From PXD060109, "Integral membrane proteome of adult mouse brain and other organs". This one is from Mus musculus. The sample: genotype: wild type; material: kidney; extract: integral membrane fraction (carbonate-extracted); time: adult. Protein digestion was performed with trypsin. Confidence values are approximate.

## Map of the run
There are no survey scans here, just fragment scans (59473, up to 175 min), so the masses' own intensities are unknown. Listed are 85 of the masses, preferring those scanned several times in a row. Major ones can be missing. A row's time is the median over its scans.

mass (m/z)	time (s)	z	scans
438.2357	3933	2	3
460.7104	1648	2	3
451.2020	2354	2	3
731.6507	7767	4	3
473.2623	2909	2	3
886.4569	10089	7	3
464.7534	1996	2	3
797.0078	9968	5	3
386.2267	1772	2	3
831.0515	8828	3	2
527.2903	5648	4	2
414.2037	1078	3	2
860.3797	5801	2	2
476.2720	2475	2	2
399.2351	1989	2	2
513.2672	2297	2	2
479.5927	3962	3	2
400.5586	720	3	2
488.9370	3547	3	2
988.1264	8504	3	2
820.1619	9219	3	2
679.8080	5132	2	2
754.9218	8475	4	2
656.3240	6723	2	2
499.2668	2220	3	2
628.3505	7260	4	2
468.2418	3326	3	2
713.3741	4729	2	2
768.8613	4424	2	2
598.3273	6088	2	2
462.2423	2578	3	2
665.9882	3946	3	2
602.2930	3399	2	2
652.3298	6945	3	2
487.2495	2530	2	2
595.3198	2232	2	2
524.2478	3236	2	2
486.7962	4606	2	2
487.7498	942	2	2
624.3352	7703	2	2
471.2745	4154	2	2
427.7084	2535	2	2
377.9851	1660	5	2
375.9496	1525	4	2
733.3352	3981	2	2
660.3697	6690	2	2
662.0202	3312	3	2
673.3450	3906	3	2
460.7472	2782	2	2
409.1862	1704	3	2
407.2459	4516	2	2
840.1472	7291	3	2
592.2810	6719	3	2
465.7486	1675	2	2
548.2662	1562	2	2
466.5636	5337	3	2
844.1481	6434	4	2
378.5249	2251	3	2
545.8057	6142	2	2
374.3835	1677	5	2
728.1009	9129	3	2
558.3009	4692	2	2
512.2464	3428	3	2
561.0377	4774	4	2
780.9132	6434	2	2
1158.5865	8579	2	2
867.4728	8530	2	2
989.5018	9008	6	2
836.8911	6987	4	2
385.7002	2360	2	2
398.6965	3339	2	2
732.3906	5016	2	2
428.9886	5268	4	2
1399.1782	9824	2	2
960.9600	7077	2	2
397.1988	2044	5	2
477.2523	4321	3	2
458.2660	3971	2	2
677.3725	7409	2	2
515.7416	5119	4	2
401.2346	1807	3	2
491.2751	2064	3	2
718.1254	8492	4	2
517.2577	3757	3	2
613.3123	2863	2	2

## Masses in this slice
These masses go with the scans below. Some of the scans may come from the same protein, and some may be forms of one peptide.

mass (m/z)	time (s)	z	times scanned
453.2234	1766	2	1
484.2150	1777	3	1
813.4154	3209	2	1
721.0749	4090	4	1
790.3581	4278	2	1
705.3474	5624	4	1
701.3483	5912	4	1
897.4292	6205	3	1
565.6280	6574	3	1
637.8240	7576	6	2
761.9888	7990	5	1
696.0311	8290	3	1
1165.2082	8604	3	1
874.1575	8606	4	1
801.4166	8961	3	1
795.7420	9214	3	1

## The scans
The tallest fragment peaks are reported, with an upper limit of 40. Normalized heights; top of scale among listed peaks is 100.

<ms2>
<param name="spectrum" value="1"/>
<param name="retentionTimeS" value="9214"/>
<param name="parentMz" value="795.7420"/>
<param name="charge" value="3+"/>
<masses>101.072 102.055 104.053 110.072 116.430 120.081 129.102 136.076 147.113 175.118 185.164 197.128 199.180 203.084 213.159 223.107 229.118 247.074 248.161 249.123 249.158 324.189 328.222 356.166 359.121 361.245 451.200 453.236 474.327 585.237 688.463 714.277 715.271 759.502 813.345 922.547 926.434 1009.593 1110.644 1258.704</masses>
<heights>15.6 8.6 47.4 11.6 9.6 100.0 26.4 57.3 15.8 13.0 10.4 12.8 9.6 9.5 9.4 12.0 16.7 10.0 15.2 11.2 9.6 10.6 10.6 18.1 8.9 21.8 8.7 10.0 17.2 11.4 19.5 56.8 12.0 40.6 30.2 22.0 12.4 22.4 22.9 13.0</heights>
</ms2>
Peak assignments: 147.113 y1 +K | 248.161 y2 +T | 361.245 y3 +L | 474.327 y4 +I | 688.463 y6 +TI | 759.502 y7 +A | 922.547 y8 +Y | 1009.593 y9 +S | 1110.644 y10 +T | 356.166 b3 +[Gln->pyro-Glu]-QLM | 585.237 b5 +DN | 714.277 b6 +E | 813.345 b7 +V | 926.434 b8 +L | 129.102 y1-H2O | 197.128 a2 | 185.164 VL-CO internal | 203.084 MA internal | 213.159 VL internal | 229.118 EV internal | 247.074 MD internal | 249.123 FT internal | 328.222 TII internal | 359.121 DNE internal | 451.200 MAFT internal | 101.072 immonium Q | 102.055 immonium E | 104.053 immonium M | 120.081 immonium F | 136.076 immonium Y
Candidate: [Gln->pyro-Glu]-QLMDNEVLMAFTSYATIILTK 99%
Source protein: Microsomal glutathione S-transferase 1 (Mgst1, Q91VS7)

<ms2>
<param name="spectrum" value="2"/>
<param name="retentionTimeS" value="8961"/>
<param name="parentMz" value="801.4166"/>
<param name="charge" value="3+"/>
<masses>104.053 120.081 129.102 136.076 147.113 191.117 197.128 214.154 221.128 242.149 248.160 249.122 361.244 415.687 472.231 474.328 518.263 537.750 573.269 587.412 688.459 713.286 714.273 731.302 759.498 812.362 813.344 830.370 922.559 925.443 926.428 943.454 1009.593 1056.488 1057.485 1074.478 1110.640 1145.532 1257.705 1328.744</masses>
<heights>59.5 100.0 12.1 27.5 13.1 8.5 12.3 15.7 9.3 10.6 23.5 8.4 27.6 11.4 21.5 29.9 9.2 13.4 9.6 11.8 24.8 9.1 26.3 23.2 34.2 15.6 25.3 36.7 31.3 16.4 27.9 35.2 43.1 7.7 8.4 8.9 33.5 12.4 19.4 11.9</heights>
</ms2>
Compared with scan 1, the neutral mass is about 17.02 Da heavier. Recurring here: scan 1's y2, y3, y4, y6, y7, y8, y9 and y10. Shifted by that mass: that scan's b6 to 731.302, b7 to 830.370, b8 to 943.454.
Peak assignments: 147.113 y1 +K | 248.160 y2 +T | 361.244 y3 +L | 474.328 y4 +I | 587.412 y5 +I | 688.459 y6 +T | 759.498 y7 +A | 922.559 y8 +Y | 1009.593 y9 +S | 1110.640 y10 +T | 1257.705 y11 +F | 1328.744 y12 +A | 242.149 b2 +QL | 731.302 b6 | 830.370 b7 +V | 943.454 b8 +L | 1145.532 b10 +MA | 129.102 y1-H2O | 713.286 b6-H2O | 714.273 b6-NH3 | 812.362 b7-H2O | 813.344 b7-NH3 | 925.443 b8-H2O | 926.428 b8-NH3 | 1056.488 b9-H2O | 214.154 a2 | 221.128 FT-CO internal | 249.122 FT internal | 104.053 immonium M | 120.081 immonium F | 136.076 immonium Y | 1057.485 b9-H2O M+1
Candidate: QLMDNEVLMAFTSYATIILTK 99%
Source protein: Microsomal glutathione S-transferase 1 (Mgst1, Q91VS7)

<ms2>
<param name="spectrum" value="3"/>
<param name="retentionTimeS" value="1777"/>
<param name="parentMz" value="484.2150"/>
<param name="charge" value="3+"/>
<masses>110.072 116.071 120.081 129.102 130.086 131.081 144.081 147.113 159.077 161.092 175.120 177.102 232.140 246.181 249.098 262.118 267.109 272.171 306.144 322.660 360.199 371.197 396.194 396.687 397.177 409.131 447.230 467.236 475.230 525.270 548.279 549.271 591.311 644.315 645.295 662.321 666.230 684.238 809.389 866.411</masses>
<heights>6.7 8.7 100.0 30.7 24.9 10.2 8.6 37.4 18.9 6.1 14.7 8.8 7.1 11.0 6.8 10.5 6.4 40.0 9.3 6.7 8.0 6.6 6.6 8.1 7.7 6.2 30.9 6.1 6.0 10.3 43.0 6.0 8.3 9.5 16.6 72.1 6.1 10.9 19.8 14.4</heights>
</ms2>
Peak assignments: 147.113 y1 +K | 246.181 y2 +V | 397.177 y3 +C[Trioxidation] | 525.270 y4 +K | 267.109 b2 +EH | 684.238 b5 +C[Carbamidomethyl]EQ | 129.102 y1-H2O | 130.086 y1-NH3 | 249.098 b2-H2O | 409.131 b3-H2O | 666.230 b5-H2O | 110.072 immonium H
Candidate: EHC[Carbamidomethyl]EQLEKC[Trioxidation]VK 90%
Source protein: Cytochrome b-c1 complex subunit 6, mitochondrial (Uqcrh, P99028)

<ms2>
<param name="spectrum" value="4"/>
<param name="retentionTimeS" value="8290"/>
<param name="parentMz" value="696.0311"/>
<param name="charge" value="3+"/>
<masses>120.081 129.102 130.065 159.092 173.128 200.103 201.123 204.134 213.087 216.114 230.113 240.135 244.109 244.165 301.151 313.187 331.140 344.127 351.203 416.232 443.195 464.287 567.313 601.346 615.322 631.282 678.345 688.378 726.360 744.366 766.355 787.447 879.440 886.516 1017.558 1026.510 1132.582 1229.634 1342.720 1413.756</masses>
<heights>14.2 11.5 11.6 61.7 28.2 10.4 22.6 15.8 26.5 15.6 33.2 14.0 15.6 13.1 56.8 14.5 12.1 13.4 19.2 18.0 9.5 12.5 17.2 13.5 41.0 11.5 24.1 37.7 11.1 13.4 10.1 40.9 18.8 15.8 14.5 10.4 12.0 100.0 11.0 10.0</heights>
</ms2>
Peak assignments: 204.134 y2 +GK | 351.203 y3 +F | 464.287 y4 +L | 601.346 y5 +H | 688.378 y6 +S | 787.447 y7 +V | 886.516 y8 +V | 1017.558 y9 +M | 1132.582 y10 +D | 1229.634 y11 +P | 615.322 y11++ | 1342.720 y12 +L | 1413.756 y13 +A | 201.123 b2 +IS | 744.366 b7 | 129.102 y1-H2O | 240.135 b3-H2O | 726.360 b7-H2O | 173.128 a2 | 200.103 QA internal | 213.087 PD internal | 216.114 GW-CO internal | 230.113 TQ internal | 244.109 GW internal | 301.151 TQA internal | 313.187 QAL internal | 331.140 SGW internal | 344.127 PDM internal | 443.195 PDMV internal | 120.081 immonium F | 159.092 immonium W
Candidate: ISGWTQALPDMVVSHLFGK 99%
Source protein: Protein NDRG1 (Ndrg1, Q62433)

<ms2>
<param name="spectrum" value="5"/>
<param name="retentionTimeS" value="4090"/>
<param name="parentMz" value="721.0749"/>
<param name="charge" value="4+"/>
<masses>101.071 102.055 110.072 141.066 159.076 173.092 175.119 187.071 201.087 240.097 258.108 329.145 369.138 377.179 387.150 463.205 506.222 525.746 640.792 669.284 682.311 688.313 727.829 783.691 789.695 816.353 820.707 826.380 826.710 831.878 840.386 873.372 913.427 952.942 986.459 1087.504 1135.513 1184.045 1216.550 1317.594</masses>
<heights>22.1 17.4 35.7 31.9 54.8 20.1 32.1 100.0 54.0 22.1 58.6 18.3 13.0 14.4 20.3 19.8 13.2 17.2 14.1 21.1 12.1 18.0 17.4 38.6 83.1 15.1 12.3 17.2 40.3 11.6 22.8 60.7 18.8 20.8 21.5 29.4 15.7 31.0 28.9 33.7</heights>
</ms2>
Peak assignments: 175.119 y1 +R | 377.179 y3 +SD | 506.222 y4 +E | 816.353 y6 +FY | 873.372 y7 +G | 986.459 y8 +L | 1087.504 y9 +T | 1216.550 y10 +E | 1317.594 y11 +T | 727.829 y12++ +H | 840.386 y14++ +PQ | 952.942 y17++ +GPA | 1135.513 y22++ | 1184.045 y23++ +P | 789.695 y23+++ | 187.071 b2 +GE | 258.108 b3 +A | 387.150 b4 +E | 669.284 b7 +QPG | 831.878 y14-NH3++ | 240.097 b3-H2O | 369.138 b4-H2O | 159.076 a2 | 173.092 EA-CO internal | 201.087 EA internal | 329.145 AEQ internal | 463.205 PGGGGH internal | 101.071 immonium Q | 102.055 immonium E | 110.072 immonium H
Candidate: GEAEQPGGGGHGPAPQHTETLGFYESDR 99%
Source protein: Transmembrane anterior posterior transformation protein 1 (Tapt1, Q4VBD2)

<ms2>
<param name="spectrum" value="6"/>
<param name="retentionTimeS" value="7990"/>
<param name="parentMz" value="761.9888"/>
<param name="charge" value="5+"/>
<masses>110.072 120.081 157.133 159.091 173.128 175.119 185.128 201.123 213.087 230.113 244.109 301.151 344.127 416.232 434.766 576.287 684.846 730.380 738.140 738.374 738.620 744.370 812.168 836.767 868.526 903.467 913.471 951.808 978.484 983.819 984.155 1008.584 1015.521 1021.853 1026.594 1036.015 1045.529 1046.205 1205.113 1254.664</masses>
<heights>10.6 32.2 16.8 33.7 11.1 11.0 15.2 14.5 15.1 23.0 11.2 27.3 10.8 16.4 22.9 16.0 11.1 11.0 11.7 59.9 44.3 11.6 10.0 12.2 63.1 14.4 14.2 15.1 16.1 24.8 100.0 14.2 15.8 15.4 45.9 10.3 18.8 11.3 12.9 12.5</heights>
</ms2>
Peak assignments: 175.119 y1 +R | 576.287 y4 +HTY | 903.467 y7 +EVV | 1036.015 y17++ | 983.819 y25+++ | 201.123 b2 +IS | 744.370 b7 | 173.128 a2 | 301.151 TQA internal | 344.127 PDM internal | 110.072 immonium H | 120.081 immonium F | 159.091 immonium W
Candidate: ISGWTQALPDMVVSHLFGKEEIHNNVEVVHTYR 60% or something unlisted 40%
Source protein: Protein NDRG1 (Ndrg1, Q62433), if the peptide is right

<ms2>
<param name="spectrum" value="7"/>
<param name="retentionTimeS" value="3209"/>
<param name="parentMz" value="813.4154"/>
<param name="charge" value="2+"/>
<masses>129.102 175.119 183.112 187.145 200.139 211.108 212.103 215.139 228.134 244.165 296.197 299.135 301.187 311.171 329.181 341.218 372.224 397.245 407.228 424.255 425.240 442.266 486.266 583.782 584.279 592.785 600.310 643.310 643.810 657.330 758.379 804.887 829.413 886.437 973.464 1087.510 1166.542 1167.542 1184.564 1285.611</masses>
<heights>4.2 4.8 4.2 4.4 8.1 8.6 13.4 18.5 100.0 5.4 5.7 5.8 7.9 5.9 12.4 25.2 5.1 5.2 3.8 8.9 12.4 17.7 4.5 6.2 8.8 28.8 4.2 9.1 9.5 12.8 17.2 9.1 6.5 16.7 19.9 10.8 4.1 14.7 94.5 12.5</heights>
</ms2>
Peak assignments: 244.165 y2 +PK | 301.187 y3 +G | 372.224 y4 +A | 486.266 y5 +N | 600.310 y6 +N | 657.330 y7 +G | 758.379 y8 +T | 829.413 y9 +A | 886.437 y10 +G | 973.464 y11 +S | 1087.510 y12 +N | 1184.564 y13 +P | 592.785 y13++ | 1285.611 y14 +T | 643.310 y14++ | 228.134 b2 +LN | 341.218 b3 +I | 442.266 b4 +T | 129.102 y1-H2O | 1167.542 y13-NH3 | 583.782 y13-H2O++ | 211.108 b2-NH3 | 424.255 b4-H2O | 425.240 b4-NH3 | 200.139 a2 | 187.145 IT-CO internal | 212.103 PN internal | 215.139 IT internal | 299.135 PNS internal | 311.171 NIT-H2O internal | 329.181 NIT internal | 584.279 y13-H2O++ M+1 | 643.810 y14++ M+1
Candidate: LNITPNSGATGNNAGPK 99%
Source protein: Protein NDRG1 (Ndrg1, Q62433)

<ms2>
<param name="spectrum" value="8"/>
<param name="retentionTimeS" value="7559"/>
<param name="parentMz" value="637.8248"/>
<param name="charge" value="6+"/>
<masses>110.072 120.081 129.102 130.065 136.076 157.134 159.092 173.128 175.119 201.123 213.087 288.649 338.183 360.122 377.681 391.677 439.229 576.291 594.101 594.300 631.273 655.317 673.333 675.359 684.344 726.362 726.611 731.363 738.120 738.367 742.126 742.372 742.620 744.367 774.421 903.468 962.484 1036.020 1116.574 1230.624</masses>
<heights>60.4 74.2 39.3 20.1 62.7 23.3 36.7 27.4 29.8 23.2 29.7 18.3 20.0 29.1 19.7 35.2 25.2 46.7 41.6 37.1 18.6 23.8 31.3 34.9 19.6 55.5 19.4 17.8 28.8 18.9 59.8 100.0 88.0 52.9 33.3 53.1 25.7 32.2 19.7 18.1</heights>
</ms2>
Peak assignments: 175.119 y1 +R | 338.183 y2 +Y | 439.229 y3 +T | 576.291 y4 +H | 288.649 y4++ | 675.359 y5 +V | 774.421 y6 +V | 903.468 y7 +E | 1116.574 y9 +NV | 1230.624 y10 +N | 684.344 y11++ +H | 962.484 y16++ | 1036.020 y17++ +F | 201.123 b2 +IS | 673.333 b6 | 744.367 b7 +A | 738.367 b20+++ | 655.317 b6-H2O | 726.362 b7-H2O | 173.128 a2 | 213.087 PD internal | 360.122 PDM[Oxidation] internal | 110.072 immonium H | 120.081 immonium F | 136.076 immonium Y | 159.092 immonium W
Candidate: ISGWTQALPDM[Oxidation]VVSHLFGKEEIHNNVEVVHTYR 99%
Source protein: Protein NDRG1 (Ndrg1, Q62433)

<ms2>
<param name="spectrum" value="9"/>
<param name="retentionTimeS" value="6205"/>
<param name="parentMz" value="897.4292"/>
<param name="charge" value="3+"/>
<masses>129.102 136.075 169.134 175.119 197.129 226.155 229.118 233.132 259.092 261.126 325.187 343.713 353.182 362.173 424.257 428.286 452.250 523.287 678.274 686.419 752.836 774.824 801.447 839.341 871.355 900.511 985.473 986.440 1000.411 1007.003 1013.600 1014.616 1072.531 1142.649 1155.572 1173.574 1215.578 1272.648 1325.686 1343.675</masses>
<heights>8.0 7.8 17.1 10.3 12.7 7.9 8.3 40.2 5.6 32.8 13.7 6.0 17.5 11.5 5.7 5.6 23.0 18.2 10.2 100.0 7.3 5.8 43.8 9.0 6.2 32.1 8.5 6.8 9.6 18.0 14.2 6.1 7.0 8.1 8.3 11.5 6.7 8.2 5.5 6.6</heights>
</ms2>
Peak assignments: 175.119 y1 +R | 686.419 y6 | 343.713 y6++ | 801.447 y7 +D | 900.511 y8 +V | 1013.600 y9 +L | 1142.649 y10 +E | 1007.003 y17++ | 1215.578 y22++ | 261.126 b2 +M[Oxidation]L | 362.173 b3 +T | 678.274 b7 | 774.824 b14++ | 839.341 b15++ +E | 197.129 b2-CH4SO | 233.132 a2 | 226.155 PK internal | 259.092 EE internal
Candidate: M[Oxidation]LTGSGDPKEEEEEELVDPLTTVR 90%
Source protein: Cytochrome b-c1 complex subunit 6, mitochondrial (Uqcrh, P99028)

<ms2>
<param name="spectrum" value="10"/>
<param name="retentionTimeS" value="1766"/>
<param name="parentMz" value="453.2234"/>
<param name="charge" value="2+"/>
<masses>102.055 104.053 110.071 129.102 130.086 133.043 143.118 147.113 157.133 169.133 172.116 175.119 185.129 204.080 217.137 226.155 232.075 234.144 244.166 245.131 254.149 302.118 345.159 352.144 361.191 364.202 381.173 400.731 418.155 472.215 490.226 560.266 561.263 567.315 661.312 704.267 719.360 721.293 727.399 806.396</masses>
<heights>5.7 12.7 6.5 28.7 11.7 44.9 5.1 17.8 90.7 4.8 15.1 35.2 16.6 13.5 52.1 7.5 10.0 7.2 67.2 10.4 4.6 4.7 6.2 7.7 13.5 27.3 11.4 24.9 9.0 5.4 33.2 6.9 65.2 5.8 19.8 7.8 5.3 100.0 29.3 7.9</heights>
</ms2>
Peak assignments: 147.113 y1 +K | 244.166 y2 +P | 560.266 y6 | 661.312 y7 +T | 245.131 b2 +ML | 490.226 b5 +TGS | 129.102 y1-H2O | 130.086 y1-NH3 | 226.155 y2-H2O | 472.215 b5-H2O | 217.137 a2 | 104.053 immonium M
Candidate: MLTGSGDPK 99%
Source protein: Cytochrome b-c1 complex subunit 6, mitochondrial (Uqcrh, P99028)

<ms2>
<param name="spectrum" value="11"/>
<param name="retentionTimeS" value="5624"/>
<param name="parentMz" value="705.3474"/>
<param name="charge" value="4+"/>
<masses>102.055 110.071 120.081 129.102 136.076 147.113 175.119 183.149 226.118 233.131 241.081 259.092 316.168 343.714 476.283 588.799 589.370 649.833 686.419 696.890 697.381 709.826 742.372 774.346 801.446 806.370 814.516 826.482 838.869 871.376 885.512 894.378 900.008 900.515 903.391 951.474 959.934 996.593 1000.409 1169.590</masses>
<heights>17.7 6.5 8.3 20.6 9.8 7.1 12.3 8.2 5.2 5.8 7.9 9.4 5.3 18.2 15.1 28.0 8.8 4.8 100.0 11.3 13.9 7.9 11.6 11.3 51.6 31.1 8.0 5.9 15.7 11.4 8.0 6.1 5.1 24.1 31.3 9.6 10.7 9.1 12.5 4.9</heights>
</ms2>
Against scan 9, the neutral mass is about 128.09 Da heavier. Recurring here: scan 9's y1, y6, y6++, y7 and y8. Shifted by that mass, divided by the ion's charge: scan 9's b7 to 806.370 (b8 here), b14++ to 838.869 (b15++ here), b15++ to 903.391 (b16++ here).
Peak assignments: 175.119 y1 +R | 476.283 y4 +TTV | 589.370 y5 +L | 686.419 y6 +P | 343.714 y6++ | 801.446 y7 +D | 900.515 y8 +V | 806.370 b8 | 709.826 b13++ | 774.346 b14++ +E | 838.869 b15++ +E | 903.391 b16++ +E | 959.934 b17++ +L | 742.372 b8-CH4SO | 894.378 b16-H2O++ | 241.081 EE-H2O internal | 259.092 EE internal | 102.055 immonium E
Candidate: KM[Oxidation]LTGSGDPKEEEEEELVDPLTTVR 90%
Source protein: Cytochrome b-c1 complex subunit 6, mitochondrial (Uqcrh, P99028)

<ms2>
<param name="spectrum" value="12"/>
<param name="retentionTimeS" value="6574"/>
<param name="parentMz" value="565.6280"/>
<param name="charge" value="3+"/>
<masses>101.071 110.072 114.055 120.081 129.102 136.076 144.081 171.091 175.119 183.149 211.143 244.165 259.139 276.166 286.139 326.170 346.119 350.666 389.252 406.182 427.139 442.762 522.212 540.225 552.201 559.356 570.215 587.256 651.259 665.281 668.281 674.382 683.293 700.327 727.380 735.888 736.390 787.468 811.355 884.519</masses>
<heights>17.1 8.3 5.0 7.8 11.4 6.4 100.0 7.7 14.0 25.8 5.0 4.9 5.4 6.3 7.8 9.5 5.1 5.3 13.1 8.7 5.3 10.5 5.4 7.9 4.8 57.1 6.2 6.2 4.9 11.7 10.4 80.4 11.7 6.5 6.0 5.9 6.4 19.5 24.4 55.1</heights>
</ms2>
Peak assignments: no ion series assigned
Candidate: not identified

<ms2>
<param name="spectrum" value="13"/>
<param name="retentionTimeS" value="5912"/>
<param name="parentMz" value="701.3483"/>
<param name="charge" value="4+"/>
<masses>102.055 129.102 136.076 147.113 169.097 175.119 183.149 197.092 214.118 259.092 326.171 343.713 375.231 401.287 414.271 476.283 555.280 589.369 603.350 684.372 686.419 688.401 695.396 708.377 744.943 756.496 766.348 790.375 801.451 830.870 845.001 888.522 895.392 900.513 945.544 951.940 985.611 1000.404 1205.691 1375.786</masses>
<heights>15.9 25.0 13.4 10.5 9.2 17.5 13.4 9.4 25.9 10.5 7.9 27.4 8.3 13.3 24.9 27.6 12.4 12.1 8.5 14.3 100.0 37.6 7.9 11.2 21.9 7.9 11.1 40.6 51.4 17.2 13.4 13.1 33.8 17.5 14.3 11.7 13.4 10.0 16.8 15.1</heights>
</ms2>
Relative to scan 11, the neutral mass is about 16.00 Da lighter. The peaks in common include that scan's y1, y4, y5, y6, y6++, y7 and y8. Shifted by that mass, divided by the ion's charge: scan 11's b8 to 790.375, b14++ to 766.348, b15++ to 830.870, b16++ to 895.392, b17++ to 951.940.
Peak assignments: 175.119 y1 +R | 375.231 y3 +TV | 476.283 y4 +T | 589.369 y5 +L | 686.419 y6 +P | 343.713 y6++ | 801.451 y7 +D | 900.513 y8 +V | 790.375 b8 | 766.348 b14++ | 830.870 b15++ +E | 895.392 b16++ +E | 951.940 b17++ +L | 259.092 EE internal | 326.171 DPL internal | 102.055 immonium E
Candidate: KMLTGSGDPKEEEEEELVDPLTTVR 90%
Source protein: Cytochrome b-c1 complex subunit 6, mitochondrial (Uqcrh, P99028)

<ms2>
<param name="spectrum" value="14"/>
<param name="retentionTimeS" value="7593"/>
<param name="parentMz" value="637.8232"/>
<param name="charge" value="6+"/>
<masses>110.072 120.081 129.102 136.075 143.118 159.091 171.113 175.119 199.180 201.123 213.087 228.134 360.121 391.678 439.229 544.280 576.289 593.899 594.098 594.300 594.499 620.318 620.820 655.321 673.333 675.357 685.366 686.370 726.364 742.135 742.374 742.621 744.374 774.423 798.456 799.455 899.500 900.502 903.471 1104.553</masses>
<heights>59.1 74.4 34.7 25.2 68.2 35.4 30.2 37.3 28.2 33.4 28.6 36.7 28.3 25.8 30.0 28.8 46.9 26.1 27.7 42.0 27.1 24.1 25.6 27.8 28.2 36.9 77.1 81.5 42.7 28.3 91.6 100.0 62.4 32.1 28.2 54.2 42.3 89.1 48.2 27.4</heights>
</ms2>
Same precursor as scan 8. The peaks in common include that scan's b6, b7, y1, y3, y4, y5, y6 and y7.
Peak assignments: 175.119 y1 +R | 439.229 y3 +TY | 576.289 y4 +H | 675.357 y5 +V | 774.423 y6 +V | 903.471 y7 +E | 201.123 b2 +IS | 673.333 b6 | 744.374 b7 +A | 655.321 b6-H2O | 726.364 b7-H2O | 360.121 PDM[Oxidation] internal | 110.072 immonium H | 120.081 immonium F | 136.075 immonium Y | 159.091 immonium W
Candidate: ISGWTQALPDM[Oxidation]VVSHLFGKEEIHNNVEVVHTYR 90%
Source protein: Protein NDRG1 (Ndrg1, Q62433)
Another precursor seems to contribute: GLGM[Oxidation]TLSYLFR (2+), giving 171.113 b2 | 228.134 b3 | 685.366 y5 | 798.456 y6 | 899.500 y7

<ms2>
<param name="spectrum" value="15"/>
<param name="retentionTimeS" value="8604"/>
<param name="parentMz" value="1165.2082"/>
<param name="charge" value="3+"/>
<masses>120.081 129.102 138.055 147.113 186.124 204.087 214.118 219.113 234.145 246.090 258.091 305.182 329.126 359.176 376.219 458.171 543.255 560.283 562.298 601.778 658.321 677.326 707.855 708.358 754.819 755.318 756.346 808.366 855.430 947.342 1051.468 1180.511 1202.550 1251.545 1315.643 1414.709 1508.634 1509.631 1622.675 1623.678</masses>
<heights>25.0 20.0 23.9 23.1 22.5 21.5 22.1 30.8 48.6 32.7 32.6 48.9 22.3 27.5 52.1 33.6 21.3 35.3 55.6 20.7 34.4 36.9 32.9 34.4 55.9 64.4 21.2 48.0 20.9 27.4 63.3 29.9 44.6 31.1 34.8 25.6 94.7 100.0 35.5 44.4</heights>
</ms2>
Peak assignments: 147.113 y1 +K | 234.145 y2 +S | 305.182 y3 +A | 376.219 y4 +A | 562.298 y5 +W | 677.326 y6 +D | 808.366 y7 +M | 1051.468 y9 +GW | 1180.511 y10 +E | 1251.545 y11 +A | 1508.634 y13 +PC[Carbamidomethyl] | 754.819 y13++ | 1622.675 y14 +N | 219.113 b2 +FA | 560.283 b5 +LNN | 1202.550 b11 | 1315.643 b12 +L | 1414.709 b13 +V | 129.102 y1-H2O | 543.255 b5-NH3 | 186.124 NV-CO internal | 214.118 NV internal | 246.090 MN internal | 258.091 PC[Carbamidomethyl] internal | 329.126 PC[Carbamidomethyl]A internal | 359.176 LMN internal | 458.171 PC[Carbamidomethyl]AE internal | 120.081 immonium F | 755.318 y13++ M+1 | 1509.631 y13 M+1 | 1623.678 y14 M+1
Candidate: FALNNPEMVEGLVLMNVNPC[Carbamidomethyl]AEGWMDWAASK 99%
Source protein: Protein NDRG1 (Ndrg1, Q62433)

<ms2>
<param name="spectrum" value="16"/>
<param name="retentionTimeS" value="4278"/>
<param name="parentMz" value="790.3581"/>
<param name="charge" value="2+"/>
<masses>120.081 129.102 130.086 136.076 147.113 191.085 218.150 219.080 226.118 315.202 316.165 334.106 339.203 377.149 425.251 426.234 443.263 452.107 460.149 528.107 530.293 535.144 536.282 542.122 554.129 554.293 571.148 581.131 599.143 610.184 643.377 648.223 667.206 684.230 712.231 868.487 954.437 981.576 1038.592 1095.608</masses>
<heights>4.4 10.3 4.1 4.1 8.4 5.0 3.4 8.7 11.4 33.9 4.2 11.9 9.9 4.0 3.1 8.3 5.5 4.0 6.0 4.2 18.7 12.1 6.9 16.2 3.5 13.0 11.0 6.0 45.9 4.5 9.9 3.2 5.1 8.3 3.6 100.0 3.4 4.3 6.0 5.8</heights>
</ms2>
Peak assignments: 147.113 y1 +K | 218.150 y2 +A | 315.202 y3 +P | 443.263 y4 +Q | 530.293 y5 +S | 643.377 y6 +I | 868.487 y8 +PQ | 981.576 y9 +L | 1038.592 y10 +G | 1095.608 y11 +G | 219.080 b2 +M[Oxidation]A | 334.106 b3 +D | 542.122 b5 +C[Trioxidation]G | 599.143 b6 +G | 712.231 b7 +L | 129.102 y1-H2O | 130.086 y1-NH3 | 425.251 y4-H2O | 426.234 y4-NH3 | 535.144 b6-CH4SO | 581.131 b6-H2O | 191.085 a2 | 571.148 a6 | 684.230 a7 | 226.118 PQ internal | 339.203 LPQ internal | 554.293 PQISQ internal
Candidate: M[Oxidation]ADC[Trioxidation]GGLPQISQPAK 90%
Source protein: Protein NDRG1 (Ndrg1, Q62433)

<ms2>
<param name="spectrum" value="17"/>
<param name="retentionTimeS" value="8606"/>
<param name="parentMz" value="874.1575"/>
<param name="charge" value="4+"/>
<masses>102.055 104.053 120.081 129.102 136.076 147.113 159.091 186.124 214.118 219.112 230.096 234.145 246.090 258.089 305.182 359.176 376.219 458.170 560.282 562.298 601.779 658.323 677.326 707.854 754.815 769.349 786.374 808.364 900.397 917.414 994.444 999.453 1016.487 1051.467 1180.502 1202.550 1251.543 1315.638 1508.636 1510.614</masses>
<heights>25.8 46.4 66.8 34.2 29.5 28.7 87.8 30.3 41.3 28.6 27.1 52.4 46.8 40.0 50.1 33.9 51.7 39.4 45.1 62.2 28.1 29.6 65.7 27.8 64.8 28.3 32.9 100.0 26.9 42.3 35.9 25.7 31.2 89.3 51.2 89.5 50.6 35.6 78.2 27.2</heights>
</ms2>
The same neutral mass as scan 15, in a different charge state and at about the same time. Shared peaks include that scan's y5, y6, y7, y9, y10, y11, y13 and y13++.
Peak assignments: 147.113 y1 +K | 234.145 y2 +S | 305.182 y3 +A | 376.219 y4 +A | 562.298 y5 +W | 677.326 y6 +D | 808.364 y7 +M | 994.444 y8 +W | 1051.467 y9 +G | 1180.502 y10 +E | 1251.543 y11 +A | 1508.636 y13 +PC[Carbamidomethyl] | 754.815 y13++ | 219.112 b2 +FA | 560.282 b5 +LNN | 786.374 b7 +PE | 917.414 b8 +M | 1016.487 b9 +V | 1202.550 b11 +EG | 1315.638 b12 +L | 129.102 y1-H2O | 769.349 b7-NH3 | 900.397 b8-NH3 | 999.453 b9-NH3 | 186.124 NV-CO internal | 214.118 NV internal | 230.096 PC[Carbamidomethyl]-CO internal | 246.090 MN internal | 258.089 PC[Carbamidomethyl] internal | 359.176 LMN internal | 458.170 PC[Carbamidomethyl]AE internal | 102.055 immonium E | 104.053 immonium M | 120.081 immonium F | 159.091 immonium W
Candidate: FALNNPEMVEGLVLMNVNPC[Carbamidomethyl]AEGWMDWAASK 99%
Source protein: Protein NDRG1 (Ndrg1, Q62433)

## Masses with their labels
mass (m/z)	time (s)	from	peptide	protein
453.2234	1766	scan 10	MLTGSGDPK	Uqcrh
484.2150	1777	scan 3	EHC[Carbamidomethyl]EQLEKC[Trioxidation]VK	Uqcrh
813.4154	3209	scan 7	LNITPNSGATGNNAGPK	Ndrg1
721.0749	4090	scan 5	GEAEQPGGGGHGPAPQHTETLGFYESDR	Tapt1
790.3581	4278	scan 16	M[Oxidation]ADC[Trioxidation]GGLPQISQPAK	Ndrg1
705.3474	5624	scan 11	KM[Oxidation]LTGSGDPKEEEEEELVDPLTTVR	Uqcrh
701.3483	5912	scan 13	KMLTGSGDPKEEEEEELVDPLTTVR	Uqcrh
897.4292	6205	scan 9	M[Oxidation]LTGSGDPKEEEEEELVDPLTTVR	Uqcrh
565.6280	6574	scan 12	unknown	-
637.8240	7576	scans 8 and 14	ISGWTQALPDM[Oxidation]VVSHLFGKEEIHNNVEVVHTYR	Ndrg1
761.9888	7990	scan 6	ISGWTQALPDMVVSHLFGKEEIHNNVEVVHTYR (uncertain)	Ndrg1, if the peptide is right
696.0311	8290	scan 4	ISGWTQALPDMVVSHLFGK	Ndrg1
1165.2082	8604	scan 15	FALNNPEMVEGLVLMNVNPC[Carbamidomethyl]AEGWMDWAASK	Ndrg1
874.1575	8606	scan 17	FALNNPEMVEGLVLMNVNPC[Carbamidomethyl]AEGWMDWAASK	Ndrg1
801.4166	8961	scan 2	QLMDNEVLMAFTSYATIILTK	Mgst1
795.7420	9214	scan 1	[Gln->pyro-Glu]-QLMDNEVLMAFTSYATIILTK	Mgst1

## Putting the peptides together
- Scans 3, 9, 10, 11 and 13: 4 peptides of Cytochrome b-c1 complex subunit 6, mitochondrial (Uqcrh, P99028). These scans cover residues 8-43 of its 89 residues.
- Scans 4, 7, 8, 14, 15, 16 and 17: 5 peptides of Protein NDRG1 (Ndrg1, Q62433). These scans cover residues 149-212, 286-300 and 372-388 of its 394 residues. Scan 6 may belong here too.